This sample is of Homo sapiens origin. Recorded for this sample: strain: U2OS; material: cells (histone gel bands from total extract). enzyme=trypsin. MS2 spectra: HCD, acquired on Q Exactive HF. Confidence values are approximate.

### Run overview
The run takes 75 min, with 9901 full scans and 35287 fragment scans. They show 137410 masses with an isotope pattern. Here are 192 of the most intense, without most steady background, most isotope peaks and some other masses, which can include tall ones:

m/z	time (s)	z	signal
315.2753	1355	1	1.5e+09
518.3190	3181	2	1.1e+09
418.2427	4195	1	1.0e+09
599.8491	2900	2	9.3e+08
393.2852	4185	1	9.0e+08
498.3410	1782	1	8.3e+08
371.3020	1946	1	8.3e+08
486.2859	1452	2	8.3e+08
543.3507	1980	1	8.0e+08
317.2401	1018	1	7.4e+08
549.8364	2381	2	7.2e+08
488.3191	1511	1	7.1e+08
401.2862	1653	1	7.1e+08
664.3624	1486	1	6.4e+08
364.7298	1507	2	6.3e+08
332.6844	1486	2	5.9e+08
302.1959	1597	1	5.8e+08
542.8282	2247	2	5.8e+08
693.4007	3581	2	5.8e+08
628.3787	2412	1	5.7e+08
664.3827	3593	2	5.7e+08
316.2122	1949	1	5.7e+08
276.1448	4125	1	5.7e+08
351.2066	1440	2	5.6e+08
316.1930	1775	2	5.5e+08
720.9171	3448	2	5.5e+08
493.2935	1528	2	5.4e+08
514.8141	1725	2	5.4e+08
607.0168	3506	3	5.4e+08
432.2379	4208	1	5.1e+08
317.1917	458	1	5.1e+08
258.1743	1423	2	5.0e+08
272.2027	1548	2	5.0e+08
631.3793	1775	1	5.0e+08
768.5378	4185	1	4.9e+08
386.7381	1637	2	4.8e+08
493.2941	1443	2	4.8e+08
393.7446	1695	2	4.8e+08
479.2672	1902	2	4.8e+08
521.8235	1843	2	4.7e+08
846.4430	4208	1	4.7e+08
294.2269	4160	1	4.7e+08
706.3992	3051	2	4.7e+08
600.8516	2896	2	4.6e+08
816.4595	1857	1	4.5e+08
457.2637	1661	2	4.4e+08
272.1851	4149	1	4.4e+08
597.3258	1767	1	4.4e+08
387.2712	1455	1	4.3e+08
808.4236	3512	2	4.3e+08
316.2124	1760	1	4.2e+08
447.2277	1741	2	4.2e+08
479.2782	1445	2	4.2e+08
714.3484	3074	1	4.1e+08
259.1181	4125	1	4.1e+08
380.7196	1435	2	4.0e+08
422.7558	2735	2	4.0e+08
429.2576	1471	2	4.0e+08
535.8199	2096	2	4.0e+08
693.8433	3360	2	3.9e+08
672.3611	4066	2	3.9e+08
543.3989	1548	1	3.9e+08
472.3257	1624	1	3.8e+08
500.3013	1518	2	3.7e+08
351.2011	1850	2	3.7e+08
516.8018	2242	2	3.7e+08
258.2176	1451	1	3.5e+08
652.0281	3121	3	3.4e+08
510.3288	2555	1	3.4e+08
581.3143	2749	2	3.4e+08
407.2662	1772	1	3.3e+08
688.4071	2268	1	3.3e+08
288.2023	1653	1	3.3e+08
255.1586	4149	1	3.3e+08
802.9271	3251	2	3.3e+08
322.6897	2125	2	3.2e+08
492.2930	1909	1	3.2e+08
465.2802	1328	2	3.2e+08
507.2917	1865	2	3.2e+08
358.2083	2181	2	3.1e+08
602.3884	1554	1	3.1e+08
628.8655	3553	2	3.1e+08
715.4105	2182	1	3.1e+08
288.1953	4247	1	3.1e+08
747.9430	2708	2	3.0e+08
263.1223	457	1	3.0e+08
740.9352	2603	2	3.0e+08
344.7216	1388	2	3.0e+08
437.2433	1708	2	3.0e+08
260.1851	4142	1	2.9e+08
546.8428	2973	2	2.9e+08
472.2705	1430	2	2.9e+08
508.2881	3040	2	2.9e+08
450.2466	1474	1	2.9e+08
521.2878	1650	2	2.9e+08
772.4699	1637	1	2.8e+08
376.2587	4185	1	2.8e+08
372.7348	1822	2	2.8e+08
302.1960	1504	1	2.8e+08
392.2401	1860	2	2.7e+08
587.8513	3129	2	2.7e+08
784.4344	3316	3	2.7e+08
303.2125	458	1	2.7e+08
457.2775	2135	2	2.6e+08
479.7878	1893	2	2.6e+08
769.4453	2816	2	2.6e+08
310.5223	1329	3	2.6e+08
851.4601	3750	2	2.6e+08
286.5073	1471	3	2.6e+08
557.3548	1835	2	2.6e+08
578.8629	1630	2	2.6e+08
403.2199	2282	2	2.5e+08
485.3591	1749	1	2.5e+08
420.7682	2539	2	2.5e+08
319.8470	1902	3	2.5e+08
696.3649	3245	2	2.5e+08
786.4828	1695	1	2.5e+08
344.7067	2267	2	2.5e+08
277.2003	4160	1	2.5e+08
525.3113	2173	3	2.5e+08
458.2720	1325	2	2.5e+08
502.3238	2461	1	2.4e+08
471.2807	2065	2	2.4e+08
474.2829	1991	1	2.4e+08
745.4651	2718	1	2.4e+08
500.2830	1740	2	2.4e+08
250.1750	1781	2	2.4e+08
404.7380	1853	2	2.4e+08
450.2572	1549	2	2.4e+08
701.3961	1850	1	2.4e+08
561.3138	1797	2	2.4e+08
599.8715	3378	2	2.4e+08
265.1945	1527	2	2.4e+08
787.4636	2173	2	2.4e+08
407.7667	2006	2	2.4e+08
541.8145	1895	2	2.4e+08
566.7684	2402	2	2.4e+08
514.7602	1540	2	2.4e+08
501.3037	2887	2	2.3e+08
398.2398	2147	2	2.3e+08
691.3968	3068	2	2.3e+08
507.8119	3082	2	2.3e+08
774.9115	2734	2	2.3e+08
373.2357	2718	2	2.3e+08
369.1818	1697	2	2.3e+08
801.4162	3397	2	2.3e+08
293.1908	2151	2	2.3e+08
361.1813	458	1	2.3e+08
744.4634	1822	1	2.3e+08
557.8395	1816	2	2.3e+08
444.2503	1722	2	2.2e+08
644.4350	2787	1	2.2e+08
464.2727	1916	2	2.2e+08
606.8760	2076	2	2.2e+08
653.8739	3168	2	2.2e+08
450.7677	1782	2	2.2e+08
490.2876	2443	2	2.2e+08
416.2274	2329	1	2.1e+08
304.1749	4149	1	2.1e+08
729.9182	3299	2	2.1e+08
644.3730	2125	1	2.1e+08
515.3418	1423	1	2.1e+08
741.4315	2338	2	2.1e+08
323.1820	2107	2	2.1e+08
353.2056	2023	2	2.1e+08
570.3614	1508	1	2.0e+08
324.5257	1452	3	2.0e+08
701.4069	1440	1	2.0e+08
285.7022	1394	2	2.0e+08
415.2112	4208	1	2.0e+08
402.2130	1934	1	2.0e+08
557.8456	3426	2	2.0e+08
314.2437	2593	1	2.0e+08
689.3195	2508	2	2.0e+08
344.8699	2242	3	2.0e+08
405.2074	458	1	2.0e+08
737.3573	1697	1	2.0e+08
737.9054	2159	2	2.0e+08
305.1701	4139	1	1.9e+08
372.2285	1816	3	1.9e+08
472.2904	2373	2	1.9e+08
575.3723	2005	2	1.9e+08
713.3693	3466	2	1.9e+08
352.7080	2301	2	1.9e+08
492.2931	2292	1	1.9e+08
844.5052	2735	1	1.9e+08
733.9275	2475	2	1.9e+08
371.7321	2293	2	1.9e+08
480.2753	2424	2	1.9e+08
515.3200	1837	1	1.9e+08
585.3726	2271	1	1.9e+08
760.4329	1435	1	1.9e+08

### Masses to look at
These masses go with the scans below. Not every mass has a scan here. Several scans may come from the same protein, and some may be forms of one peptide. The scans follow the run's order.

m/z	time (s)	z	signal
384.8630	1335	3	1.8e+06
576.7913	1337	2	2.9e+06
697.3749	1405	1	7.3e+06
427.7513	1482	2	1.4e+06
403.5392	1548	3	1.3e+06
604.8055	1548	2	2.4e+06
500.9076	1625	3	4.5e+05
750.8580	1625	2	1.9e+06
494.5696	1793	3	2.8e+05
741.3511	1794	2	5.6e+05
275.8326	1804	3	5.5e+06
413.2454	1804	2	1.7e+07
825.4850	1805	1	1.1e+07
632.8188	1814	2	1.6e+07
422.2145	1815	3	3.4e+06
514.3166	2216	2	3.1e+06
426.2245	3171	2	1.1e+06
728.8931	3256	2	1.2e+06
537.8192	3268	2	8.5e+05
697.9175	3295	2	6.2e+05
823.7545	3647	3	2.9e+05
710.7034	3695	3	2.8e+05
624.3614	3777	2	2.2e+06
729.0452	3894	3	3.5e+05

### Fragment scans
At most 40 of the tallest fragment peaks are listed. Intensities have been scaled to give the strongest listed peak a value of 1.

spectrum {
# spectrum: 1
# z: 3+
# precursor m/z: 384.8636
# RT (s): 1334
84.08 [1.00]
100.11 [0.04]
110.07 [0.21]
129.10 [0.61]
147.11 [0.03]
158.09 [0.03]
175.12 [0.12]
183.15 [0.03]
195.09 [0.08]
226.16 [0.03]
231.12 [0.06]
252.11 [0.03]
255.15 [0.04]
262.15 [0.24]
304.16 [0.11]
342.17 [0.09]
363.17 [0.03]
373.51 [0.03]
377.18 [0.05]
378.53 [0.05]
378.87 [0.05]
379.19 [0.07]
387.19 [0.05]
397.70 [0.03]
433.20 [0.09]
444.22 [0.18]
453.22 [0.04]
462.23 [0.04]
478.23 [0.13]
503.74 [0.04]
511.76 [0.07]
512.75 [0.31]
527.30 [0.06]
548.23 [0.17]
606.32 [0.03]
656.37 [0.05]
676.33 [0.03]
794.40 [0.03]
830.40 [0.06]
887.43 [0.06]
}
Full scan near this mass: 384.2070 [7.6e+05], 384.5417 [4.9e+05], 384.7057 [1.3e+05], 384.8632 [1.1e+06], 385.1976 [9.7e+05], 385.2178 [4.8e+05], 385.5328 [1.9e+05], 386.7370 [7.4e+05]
Proposed sequence: KHGGPKDEER
Reliability: very strong, 99%
Protein: Superoxide dismutase [Cu-Zn] (SOD1, P00441)
Annotated peaks: {"immonium K-NH3": 84.08, "y9++": 512.75, "immonium H": 110.07, "y8++": 444.22, "y4": 548.23, "y1": 175.12, "y2": 304.16, "y3": 433.20, "y9+++": 342.17, "parent-NH3+++": 379.19, "y8": 887.43, "y7": 830.40, "y6++": 387.19, "y9-H2O++": 503.74, "HGG internal": 252.11, "b4-NH3": 363.17, "y5": 676.33, "y1-NH3": 158.09}

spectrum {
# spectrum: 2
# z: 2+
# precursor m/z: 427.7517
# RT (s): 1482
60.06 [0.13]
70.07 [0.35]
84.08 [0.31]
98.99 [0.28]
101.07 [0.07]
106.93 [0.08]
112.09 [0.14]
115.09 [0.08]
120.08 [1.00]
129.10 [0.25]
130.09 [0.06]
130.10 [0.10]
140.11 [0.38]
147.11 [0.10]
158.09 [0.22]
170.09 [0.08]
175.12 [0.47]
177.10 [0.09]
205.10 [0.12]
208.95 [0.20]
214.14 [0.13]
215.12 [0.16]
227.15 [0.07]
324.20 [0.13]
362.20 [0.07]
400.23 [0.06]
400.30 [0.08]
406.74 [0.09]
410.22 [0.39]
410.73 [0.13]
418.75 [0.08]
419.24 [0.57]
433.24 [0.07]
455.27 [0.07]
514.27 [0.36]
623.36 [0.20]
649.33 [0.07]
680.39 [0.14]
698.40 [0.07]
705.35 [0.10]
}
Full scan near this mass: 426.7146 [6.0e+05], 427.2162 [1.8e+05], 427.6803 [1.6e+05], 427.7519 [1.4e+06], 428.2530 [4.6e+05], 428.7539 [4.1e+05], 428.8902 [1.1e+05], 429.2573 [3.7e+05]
Proposed sequence: K[Propionyl]RGGPAGR
Reliability: strong, 85%
Protein: Protein RCC2 (RCC2, Q9P258)
Annotated peaks: {"parent-NH3++": 419.24, "y1": 175.12, "y6": 514.27, "immonium P": 70.07, "y1-NH3": 158.09, "b6": 623.36, "y2-NH3": 215.12, "immonium R-NH3": 112.09, "b7": 680.39, "b2-NH3": 324.20, "parent-H2O++": 418.75, "b4": 455.27, "y4": 400.23}

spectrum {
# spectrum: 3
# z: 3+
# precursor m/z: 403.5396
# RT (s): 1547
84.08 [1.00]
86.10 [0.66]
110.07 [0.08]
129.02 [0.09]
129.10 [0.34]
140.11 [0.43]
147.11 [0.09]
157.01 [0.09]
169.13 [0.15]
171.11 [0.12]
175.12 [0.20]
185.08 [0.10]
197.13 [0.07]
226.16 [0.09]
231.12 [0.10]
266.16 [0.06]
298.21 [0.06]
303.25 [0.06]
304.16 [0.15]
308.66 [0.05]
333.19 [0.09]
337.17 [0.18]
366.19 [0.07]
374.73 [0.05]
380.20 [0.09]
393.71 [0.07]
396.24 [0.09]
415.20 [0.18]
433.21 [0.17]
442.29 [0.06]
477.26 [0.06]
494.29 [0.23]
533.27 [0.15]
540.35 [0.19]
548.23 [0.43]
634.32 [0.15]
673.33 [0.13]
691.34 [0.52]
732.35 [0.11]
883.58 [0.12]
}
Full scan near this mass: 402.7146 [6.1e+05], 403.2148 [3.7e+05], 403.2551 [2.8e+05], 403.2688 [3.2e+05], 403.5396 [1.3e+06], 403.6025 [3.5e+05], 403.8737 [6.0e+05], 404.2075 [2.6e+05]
Against scan 1, the neutral mass is about 56.03 Da heavier. The peaks in common include scan 1's y1, y2, y3 and y4. Moved by the same mass, divided by the ion's charge: that scan's y5 to 732.35, y6++ to 415.20.
Proposed sequence: KHGGPK[Propionyl]DEER
Reliability: strong, 90%
Protein: Superoxide dismutase [Cu-Zn] (SOD1, P00441)
Annotated peaks: {"immonium K-NH3": 84.08, "y4": 548.23, "y1": 175.12, "y6++": 415.20, "y3": 433.21, "y2": 304.16, "y5": 732.35, "b4": 380.20, "immonium H": 110.07, "b5": 477.26, "b2": 266.16}

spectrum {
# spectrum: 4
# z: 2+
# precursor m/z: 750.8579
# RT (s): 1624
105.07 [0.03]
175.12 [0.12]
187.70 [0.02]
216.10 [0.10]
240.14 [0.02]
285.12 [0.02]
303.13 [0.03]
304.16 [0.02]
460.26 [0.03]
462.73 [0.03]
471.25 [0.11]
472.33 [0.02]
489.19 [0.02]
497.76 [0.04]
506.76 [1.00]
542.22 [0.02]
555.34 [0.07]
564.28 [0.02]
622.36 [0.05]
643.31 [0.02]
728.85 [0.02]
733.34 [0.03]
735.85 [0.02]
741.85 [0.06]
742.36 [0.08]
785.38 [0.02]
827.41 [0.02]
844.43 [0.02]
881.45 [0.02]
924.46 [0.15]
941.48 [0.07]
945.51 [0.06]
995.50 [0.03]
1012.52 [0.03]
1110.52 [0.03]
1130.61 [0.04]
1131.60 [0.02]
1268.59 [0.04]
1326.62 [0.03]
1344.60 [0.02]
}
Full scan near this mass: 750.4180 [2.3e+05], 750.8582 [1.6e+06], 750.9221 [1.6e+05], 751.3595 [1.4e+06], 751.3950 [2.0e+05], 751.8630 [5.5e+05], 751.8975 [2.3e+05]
Proposed sequence: SQSADAPGPTERER
Reliability: very strong, 99%
Protein: Homer protein homolog 3 (HOMER3, Q9NSC5)
Annotated peaks: {"y9++": 506.76, "y8-NH3": 924.46, "y1": 175.12, "y8++": 471.25, "b2": 216.10, "parent-H2O++ M+1": 742.36, "y8": 941.48, "parent-H2O++": 741.85, "y9-H2O++": 497.76, "y12-NH3": 1268.59, "y9-NH3": 995.50, "y8-NH3++": 462.73, "y9": 1012.52, "y3": 460.26, "y10-NH3": 1110.52, "b3": 303.13, "y12++": 643.31, "b5": 489.19, "y7-NH3": 827.41, "b6-H2O": 542.22, "y2": 304.16, "b3-H2O": 285.12, "y7": 844.43, "y10++": 564.28}

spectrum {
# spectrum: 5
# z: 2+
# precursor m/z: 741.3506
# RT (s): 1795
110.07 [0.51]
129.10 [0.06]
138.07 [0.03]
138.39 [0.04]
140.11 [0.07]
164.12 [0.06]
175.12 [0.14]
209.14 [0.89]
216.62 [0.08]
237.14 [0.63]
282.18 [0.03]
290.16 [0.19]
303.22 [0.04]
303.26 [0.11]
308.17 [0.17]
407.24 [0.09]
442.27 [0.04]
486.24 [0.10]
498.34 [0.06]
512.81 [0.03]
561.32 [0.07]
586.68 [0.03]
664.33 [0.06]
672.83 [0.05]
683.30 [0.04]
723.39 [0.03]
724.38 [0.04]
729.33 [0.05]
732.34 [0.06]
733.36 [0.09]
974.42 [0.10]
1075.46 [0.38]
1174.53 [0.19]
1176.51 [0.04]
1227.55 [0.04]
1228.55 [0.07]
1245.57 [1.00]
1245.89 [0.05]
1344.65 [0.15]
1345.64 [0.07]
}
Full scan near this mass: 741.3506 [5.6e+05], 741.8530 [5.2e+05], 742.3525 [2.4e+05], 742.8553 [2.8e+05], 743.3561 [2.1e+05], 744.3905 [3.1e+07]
Proposed sequence: HVAVTNMNEHSSR
Reliability: very strong, 99%
Protein: Kinesin-1 heavy chain (KIF5B, P33176) (or a close relative)
Annotated peaks: {"y11": 1245.57, "a2": 209.14, "b2": 237.14, "immonium H": 110.07, "y9": 1075.46, "y10": 1174.53, "b3-H2O": 290.16, "b3": 308.17, "y1": 175.12, "y4": 486.24, "y8": 974.42, "b4": 407.24, "y11-NH3": 1228.55, "y12++": 672.83, "y6": 729.33, "y11-H2O": 1227.55}

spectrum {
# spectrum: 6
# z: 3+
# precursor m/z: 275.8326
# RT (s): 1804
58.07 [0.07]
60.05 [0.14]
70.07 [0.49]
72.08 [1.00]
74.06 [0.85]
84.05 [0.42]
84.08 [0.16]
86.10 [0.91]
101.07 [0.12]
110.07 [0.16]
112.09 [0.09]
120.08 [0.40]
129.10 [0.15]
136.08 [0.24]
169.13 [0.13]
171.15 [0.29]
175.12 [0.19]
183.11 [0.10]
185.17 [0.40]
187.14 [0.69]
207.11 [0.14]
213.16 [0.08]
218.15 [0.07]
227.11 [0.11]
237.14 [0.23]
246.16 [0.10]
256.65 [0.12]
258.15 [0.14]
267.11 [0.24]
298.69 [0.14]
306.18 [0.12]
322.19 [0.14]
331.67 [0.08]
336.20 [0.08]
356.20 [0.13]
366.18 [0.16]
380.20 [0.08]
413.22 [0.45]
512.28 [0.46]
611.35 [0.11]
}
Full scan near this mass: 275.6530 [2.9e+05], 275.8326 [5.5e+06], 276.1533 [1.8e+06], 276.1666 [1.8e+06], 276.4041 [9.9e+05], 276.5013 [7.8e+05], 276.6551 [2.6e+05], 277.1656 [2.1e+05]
Proposed sequence: TLVVHEK
Reliability: strong, 95%
Protein: Superoxide dismutase [Cu-Zn] (SOD1, P00441)
Annotated peaks: {"immonium V": 72.08, "immonium L/I": 86.10, "y1++": 74.06, "a2": 187.14, "y4": 512.28, "y3": 413.22, "immonium E-H2O": 84.05, "LV-CO internal": 185.17, "HE internal": 267.11, "VH internal": 237.14, "immonium K-NH3": 84.08, "immonium H": 110.07, "VHE internal": 366.18, "y1-H2O": 129.10, "y2-H2O": 258.15, "y3++": 207.11, "y5++": 306.18, "y4++": 256.65, "y5": 611.35, "VVH internal": 336.20, "LV internal": 213.16}

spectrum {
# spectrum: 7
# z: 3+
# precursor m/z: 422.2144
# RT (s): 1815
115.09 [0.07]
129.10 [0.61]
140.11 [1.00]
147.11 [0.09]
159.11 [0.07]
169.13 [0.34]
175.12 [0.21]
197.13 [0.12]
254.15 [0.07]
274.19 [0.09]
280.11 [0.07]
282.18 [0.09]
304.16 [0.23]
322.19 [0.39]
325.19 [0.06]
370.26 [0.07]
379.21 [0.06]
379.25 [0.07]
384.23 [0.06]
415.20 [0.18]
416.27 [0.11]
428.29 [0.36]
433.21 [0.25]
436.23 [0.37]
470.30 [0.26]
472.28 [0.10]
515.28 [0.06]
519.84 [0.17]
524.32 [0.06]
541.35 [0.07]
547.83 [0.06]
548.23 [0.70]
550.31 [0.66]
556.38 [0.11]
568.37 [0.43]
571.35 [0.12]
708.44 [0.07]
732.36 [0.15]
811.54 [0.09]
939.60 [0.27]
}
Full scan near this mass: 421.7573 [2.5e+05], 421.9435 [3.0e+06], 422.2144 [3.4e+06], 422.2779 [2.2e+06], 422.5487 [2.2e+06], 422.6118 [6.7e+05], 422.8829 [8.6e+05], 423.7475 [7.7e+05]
Relative to scan 3, the neutral mass is about 56.02 Da heavier. Shared peaks include scan 3's y1, y2, y3, y4 and y5. Shifted by that mass: that scan's b2 to 322.19, b4 to 436.23.
Proposed sequence: K[Propionyl]HGGPK[Propionyl]DEER
Reliability: strong, 85%
Protein: Superoxide dismutase [Cu-Zn] (SOD1, P00441)
Annotated peaks: {"y4": 548.23, "b2": 322.19, "b4": 436.23, "y3": 433.21, "y2": 304.16, "y1": 175.12, "y3-H2O": 415.20, "y5": 732.36, "b3": 379.21, "b5-H2O": 515.28}

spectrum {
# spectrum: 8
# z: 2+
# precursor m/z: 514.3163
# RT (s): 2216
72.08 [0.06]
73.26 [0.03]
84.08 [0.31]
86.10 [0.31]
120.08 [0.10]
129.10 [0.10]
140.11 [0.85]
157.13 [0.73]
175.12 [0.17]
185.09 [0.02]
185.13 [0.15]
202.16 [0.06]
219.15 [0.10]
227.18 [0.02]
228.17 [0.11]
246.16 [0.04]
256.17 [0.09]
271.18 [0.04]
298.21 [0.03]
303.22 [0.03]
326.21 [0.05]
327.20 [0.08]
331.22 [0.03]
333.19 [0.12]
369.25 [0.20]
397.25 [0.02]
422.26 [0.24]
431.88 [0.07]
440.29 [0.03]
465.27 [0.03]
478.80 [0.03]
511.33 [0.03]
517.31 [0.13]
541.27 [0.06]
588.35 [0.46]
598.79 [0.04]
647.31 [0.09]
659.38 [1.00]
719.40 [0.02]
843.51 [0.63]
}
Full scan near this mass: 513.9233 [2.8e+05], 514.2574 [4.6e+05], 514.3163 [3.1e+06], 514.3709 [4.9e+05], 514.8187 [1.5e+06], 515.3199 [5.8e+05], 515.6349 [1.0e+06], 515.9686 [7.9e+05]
Proposed sequence: AIK[Propionyl]AAK[Propionyl]SAR
Reliability: strong, 90%
Protein: Pannexin-1 (PANX1, Q96RD7)
Annotated peaks: {"y6": 659.38, "a2": 157.13, "y7": 843.51, "y5": 588.35, "immonium L/I": 86.10, "y7++": 422.26, "b3": 369.25, "y1": 175.12, "b2": 185.13, "y4": 517.31, "y3": 333.19, "b5++": 256.17, "K[Propionyl]AA internal": 327.20, "y2": 246.16, "IK[Propionyl] internal": 298.21, "y8++": 478.80, "b5": 511.33, "b4": 440.29}

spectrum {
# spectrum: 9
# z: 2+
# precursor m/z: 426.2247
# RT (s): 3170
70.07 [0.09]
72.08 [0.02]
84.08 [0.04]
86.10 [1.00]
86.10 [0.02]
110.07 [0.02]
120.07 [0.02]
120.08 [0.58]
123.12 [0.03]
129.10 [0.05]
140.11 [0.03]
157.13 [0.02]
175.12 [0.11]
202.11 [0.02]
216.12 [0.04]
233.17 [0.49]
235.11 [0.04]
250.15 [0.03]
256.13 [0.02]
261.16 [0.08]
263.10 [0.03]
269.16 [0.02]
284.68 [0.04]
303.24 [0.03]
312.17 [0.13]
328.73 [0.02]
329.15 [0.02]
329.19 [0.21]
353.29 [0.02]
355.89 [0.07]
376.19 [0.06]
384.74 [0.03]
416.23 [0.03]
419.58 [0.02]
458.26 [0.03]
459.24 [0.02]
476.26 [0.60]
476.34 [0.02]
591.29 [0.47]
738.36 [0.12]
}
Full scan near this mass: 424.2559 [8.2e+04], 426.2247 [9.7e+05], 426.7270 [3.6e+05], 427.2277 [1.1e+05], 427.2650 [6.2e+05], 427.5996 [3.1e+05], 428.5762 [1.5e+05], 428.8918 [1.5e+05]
Proposed sequence: LFDFPGR
Reliability: very strong, 99%
Protein: Protein RCC2 (RCC2, Q9P258)
Annotated peaks: {"immonium L/I": 86.10, "y4": 476.26, "immonium F": 120.08, "a2": 233.17, "y5": 591.29, "y3": 329.19, "y3-NH3": 312.17, "y6": 738.36, "y1": 175.12, "immonium P": 70.07, "b2": 261.16, "b3": 376.19, "FD-CO internal": 235.11, "FD internal": 263.10, "y4-H2O": 458.26, "y4-NH3": 459.24}

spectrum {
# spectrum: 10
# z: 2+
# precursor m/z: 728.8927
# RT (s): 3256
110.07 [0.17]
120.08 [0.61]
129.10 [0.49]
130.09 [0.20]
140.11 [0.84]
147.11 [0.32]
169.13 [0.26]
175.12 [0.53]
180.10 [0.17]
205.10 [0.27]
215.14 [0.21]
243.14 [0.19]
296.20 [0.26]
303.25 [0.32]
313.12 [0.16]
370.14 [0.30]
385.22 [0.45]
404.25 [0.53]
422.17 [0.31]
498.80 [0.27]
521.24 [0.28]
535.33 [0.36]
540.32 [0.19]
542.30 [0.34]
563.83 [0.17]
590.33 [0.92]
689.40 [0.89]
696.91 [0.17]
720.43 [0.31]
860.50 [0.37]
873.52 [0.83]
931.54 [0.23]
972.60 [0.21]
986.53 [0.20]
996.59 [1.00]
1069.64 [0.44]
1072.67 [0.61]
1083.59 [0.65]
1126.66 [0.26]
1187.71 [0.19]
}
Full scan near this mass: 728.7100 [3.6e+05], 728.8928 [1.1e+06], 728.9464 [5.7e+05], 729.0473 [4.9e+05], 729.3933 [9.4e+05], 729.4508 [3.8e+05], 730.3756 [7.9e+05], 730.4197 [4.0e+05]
Proposed sequence: ESNGPVK[Propionyl]VWGSIK
Reliability: strong, 90%
Protein: Superoxide dismutase [Cu-Zn] (SOD1, P00441)
Annotated peaks: {"y5": 590.33, "y6": 689.40, "y7": 873.52, "y4": 404.25, "y1-H2O": 129.10, "y9": 1069.64, "y9++": 535.33, "y1": 147.11, "b4-H2O": 370.14, "y10": 1126.66, "y8": 972.60, "y1-NH3": 130.09, "y10++": 563.83, "b3-H2O": 313.12}

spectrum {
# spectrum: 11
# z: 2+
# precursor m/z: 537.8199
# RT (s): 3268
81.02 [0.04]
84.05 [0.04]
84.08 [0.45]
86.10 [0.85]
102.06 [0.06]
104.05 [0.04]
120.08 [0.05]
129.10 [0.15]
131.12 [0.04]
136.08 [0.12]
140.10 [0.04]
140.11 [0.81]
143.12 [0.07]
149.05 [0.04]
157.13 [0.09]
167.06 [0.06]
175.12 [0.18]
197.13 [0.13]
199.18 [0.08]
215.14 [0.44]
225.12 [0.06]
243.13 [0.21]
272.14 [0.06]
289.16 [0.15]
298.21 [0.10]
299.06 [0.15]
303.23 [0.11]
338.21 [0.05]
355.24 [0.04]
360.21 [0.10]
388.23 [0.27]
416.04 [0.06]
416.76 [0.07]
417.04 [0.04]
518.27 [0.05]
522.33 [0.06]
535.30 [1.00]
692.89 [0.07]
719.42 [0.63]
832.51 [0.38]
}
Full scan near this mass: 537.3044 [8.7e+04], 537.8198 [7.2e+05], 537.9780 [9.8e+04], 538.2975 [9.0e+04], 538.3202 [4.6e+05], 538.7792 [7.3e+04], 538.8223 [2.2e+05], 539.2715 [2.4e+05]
Proposed sequence: ELLK[Propionyl]FVNR
Reliability: strong, 90%
Protein: Aspartyl aminopeptidase (DNPEP, Q9ULA0)
Annotated peaks: {"y4": 535.30, "immonium L/I": 86.10, "y5": 719.42, "a2": 215.14, "y6": 832.51, "y3": 388.23, "b2": 243.13, "y1": 175.12, "y2": 289.16, "LK[Propionyl] internal": 298.21, "y5++": 360.21, "y6++": 416.76, "a1": 102.06, "b2-H2O": 225.12, "b4-H2O": 522.33, "y2-NH3": 272.14, "immonium F": 120.08, "b3-H2O": 338.21, "y4-NH3": 518.27, "immonium E-H2O": 84.05}

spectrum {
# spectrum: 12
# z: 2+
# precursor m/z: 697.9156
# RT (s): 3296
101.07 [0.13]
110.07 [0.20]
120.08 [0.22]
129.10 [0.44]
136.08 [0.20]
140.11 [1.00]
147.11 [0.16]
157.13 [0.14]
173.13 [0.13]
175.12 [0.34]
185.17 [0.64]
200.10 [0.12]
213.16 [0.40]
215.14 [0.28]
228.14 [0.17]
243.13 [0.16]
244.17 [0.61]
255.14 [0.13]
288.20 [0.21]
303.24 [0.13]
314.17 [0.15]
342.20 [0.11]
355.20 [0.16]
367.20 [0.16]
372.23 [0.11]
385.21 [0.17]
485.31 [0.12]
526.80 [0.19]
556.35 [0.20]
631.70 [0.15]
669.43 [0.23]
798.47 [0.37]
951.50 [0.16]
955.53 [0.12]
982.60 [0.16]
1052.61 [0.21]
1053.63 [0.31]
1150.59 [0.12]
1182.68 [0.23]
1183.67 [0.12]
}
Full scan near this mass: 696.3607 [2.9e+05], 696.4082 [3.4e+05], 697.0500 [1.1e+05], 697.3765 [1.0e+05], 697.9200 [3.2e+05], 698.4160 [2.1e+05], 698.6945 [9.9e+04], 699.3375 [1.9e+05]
Proposed sequence: VLEAK[Propionyl]ELALQPK
Reliability: strong, 90%
Protein: Glycine--tRNA ligase (GARS1, P41250)
Annotated peaks: {"a2": 185.17, "y2": 244.17, "y1-H2O": 129.10, "b2": 213.16, "y7": 798.47, "y9": 1053.63, "LE-CO internal": 215.14, "y6": 669.43, "y10": 1182.68, "y5": 556.35, "EAK[Propionyl] internal": 385.21, "y3-NH3": 355.20, "LE internal": 243.13, "y8": 982.60, "EAK[Propionyl]-H2O internal": 367.20, "y1": 147.11, "K[Propionyl]E internal": 314.17, "immonium Q": 101.07, "y4": 485.31, "b3": 342.20, "y3": 372.23}

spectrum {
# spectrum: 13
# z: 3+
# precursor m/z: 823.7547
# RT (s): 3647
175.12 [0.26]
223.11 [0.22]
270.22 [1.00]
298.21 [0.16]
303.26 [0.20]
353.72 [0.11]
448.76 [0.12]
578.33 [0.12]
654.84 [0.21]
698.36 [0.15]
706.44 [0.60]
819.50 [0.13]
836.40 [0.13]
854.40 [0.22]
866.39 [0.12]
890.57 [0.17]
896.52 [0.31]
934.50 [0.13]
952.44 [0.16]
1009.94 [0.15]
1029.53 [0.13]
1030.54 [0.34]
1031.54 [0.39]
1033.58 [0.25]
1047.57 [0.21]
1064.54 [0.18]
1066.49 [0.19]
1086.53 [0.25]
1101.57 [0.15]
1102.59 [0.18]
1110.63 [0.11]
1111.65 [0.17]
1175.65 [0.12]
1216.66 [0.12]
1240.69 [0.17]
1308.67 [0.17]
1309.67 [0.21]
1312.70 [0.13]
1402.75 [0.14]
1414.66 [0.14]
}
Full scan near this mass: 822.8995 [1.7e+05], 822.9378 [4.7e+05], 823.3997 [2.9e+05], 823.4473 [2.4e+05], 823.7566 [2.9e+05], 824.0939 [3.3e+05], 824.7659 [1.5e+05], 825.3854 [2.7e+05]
Proposed sequence: K[Propionyl]INESTQNWHQLENIGNFIK
Reliability: weak, 40%
Protein: Calponin-1 (CNN1, P51911), if the peptide is right
Annotated peaks: {"a2": 270.22, "y18++": 1086.53, "y9": 1047.57, "b2": 298.21, "y11": 1312.70, "y8": 934.50, "y10": 1175.65, "y5": 578.33}

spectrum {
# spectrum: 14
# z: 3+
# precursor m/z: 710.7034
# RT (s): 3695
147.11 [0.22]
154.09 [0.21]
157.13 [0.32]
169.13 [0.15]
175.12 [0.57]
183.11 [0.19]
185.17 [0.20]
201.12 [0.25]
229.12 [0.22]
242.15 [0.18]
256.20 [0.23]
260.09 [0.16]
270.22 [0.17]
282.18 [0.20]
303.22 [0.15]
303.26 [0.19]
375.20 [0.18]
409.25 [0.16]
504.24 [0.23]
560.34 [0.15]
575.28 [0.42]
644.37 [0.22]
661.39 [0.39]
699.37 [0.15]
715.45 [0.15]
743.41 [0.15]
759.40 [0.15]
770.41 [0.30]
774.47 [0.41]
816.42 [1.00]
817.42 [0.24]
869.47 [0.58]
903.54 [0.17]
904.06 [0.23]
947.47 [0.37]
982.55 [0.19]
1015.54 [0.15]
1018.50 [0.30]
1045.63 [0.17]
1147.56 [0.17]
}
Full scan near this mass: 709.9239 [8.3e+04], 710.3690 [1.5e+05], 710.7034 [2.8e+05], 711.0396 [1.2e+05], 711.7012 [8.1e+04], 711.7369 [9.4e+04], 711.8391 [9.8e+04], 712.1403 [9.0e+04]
Proposed sequence: KIGEAEAAVIEAMGK[Propionyl]AEAER with an M+1 precursor
Reliability: strong, 90%
Protein: Flotillin-2 (FLOT2, Q14254)
Annotated peaks: {"y7": 816.42, "b9": 869.47, "y1": 175.12, "y5": 575.28, "y8": 947.47, "y9": 1018.50, "b8": 770.41, "y4": 504.24, "b3-NH3": 282.18, "b10": 982.55, "y3": 375.20, "GK[Propionyl] internal": 242.15, "y10": 1147.56, "y6": 759.40, "b7": 699.37}

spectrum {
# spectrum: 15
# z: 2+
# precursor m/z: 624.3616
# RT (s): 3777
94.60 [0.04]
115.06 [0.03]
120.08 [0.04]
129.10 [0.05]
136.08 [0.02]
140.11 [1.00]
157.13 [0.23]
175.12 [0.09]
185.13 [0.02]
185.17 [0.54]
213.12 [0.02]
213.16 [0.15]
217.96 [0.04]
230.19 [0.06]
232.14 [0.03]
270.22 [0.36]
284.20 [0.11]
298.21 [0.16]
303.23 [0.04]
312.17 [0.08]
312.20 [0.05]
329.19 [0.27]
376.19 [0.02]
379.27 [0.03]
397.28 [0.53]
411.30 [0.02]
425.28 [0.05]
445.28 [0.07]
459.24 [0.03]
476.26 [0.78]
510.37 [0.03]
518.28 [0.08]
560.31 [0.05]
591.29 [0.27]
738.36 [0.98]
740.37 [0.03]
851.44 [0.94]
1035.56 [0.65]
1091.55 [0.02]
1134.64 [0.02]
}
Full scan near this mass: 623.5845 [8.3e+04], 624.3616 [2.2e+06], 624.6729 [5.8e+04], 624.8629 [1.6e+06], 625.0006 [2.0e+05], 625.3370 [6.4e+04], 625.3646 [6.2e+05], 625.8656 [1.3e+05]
Relative to scan 9, the neutral mass is about 396.27 Da heavier. Shared peaks include scan 9's y1, y3, y4, y5 and y6.
Proposed sequence: LVK[Propionyl]LFDFPGR
Reliability: strong, 90%
Protein: Protein RCC2 (RCC2, Q9P258)
Annotated peaks: {"y6": 738.36, "y7": 851.44, "y4": 476.26, "y8": 1035.56, "a2": 185.17, "b3": 397.28, "K[Propionyl]L-CO internal": 270.22, "y3": 329.19, "y5": 591.29, "K[Propionyl]L internal": 298.21, "b2": 213.16, "VK[Propionyl] internal": 284.20, "y1": 175.12, "y3-NH3": 312.17, "y8++": 518.28, "K[Propionyl]LF internal": 445.28, "K[Propionyl]LFD internal": 560.31, "immonium F": 120.08, "y2": 232.14, "b4": 510.37, "y4-NH3": 459.24, "b3-H2O": 379.27, "y9": 1134.64, "LFD internal": 376.19}

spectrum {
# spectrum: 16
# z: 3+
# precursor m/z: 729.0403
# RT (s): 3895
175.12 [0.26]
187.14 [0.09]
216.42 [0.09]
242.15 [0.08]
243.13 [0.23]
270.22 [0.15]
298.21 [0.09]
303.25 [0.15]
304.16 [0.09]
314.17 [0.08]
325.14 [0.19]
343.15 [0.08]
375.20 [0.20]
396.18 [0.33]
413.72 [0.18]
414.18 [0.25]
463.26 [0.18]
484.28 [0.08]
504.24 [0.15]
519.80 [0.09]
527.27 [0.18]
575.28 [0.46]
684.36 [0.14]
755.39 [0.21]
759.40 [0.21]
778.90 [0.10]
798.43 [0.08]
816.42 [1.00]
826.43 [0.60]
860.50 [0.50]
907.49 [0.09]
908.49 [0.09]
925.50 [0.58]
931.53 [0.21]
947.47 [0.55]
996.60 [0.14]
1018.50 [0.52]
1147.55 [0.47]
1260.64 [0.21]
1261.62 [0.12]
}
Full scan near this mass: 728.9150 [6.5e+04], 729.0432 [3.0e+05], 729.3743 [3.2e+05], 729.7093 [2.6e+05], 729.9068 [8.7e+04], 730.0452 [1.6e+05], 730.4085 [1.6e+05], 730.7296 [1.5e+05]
Proposed sequence: [Propionyl]-KIGEAEAAVIEAMGK[Propionyl]AEAER
Reliability: moderate, 70%
Runners-up: K[Propionyl]IGEAEAAVIEAMGK[Propionyl]AEAER (very weak, 20%)
Localization is not certain.
Protein: Flotillin-2 (FLOT2, Q14254)
Annotated peaks, taking the likeliest candidate: {"y7": 816.42, "b8": 826.43, "b9": 925.50, "y8": 947.47, "y9": 1018.50, "y10": 1147.55, "y5": 575.28, "y1": 175.12, "IE internal": 243.13, "b7": 755.39, "y6": 759.40, "y11": 1260.64, "y3": 375.20, "b9++": 463.26, "b8++": 413.72, "a2": 270.22, "y4": 504.24, "b6": 684.36, "b9-H2O M+1": 908.49, "b2": 298.21, "b10++": 519.80, "y2": 304.16, "b9-H2O": 907.49, "IEA internal": 314.17, "b4": 484.28, "GK[Propionyl] internal": 242.15}

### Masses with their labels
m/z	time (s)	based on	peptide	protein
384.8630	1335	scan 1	KHGGPKDEER	SOD1
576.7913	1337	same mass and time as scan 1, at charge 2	KHGGPKDEER	SOD1
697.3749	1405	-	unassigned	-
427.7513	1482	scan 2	K[Propionyl]RGGPAGR	RCC2
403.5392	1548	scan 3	KHGGPK[Propionyl]DEER	SOD1
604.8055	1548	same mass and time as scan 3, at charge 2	KHGGPK[Propionyl]DEER	SOD1
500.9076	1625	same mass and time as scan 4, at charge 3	SQSADAPGPTERER	HOMER3
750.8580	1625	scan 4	SQSADAPGPTERER	HOMER3
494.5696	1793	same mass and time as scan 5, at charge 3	HVAVTNMNEHSSR	KIF5B (or a close relative)
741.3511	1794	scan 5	HVAVTNMNEHSSR	KIF5B (or a close relative)
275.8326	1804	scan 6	TLVVHEK	SOD1
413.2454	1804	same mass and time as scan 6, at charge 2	TLVVHEK	SOD1
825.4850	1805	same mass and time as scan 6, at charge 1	TLVVHEK	SOD1
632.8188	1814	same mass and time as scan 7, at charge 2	K[Propionyl]HGGPK[Propionyl]DEER	SOD1
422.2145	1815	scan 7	K[Propionyl]HGGPK[Propionyl]DEER	SOD1
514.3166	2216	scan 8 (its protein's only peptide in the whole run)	AIK[Propionyl]AAK[Propionyl]SAR	PANX1 (rests on one peptide)
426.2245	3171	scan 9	LFDFPGR	RCC2
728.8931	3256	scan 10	ESNGPVK[Propionyl]VWGSIK	SOD1
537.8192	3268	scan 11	ELLK[Propionyl]FVNR	DNPEP
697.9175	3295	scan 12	VLEAK[Propionyl]ELALQPK	GARS1
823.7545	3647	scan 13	K[Propionyl]INESTQNWHQLENIGNFIK (only a guess)	CNN1, if the peptide is right
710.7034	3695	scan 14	KIGEAEAAVIEAMGK[Propionyl]AEAER with an M+1 precursor	FLOT2
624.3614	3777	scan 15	LVK[Propionyl]LFDFPGR	RCC2
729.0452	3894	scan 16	[Propionyl]-KIGEAEAAVIEAMGK[Propionyl]AEAER (site uncertain)	FLOT2

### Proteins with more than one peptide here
- Scans 1, 3, 6, 7 and 10: 3 peptides of Superoxide dismutase [Cu-Zn] (SOD1, P00441). These scans cover residues 25-37, 71-80 and 117-123 of its 154 residues.
- Scans 2, 9 and 15: 3 peptides of Protein RCC2 (RCC2, Q9P258). These scans cover residues 27-34 and 375-384 of its 522 residues.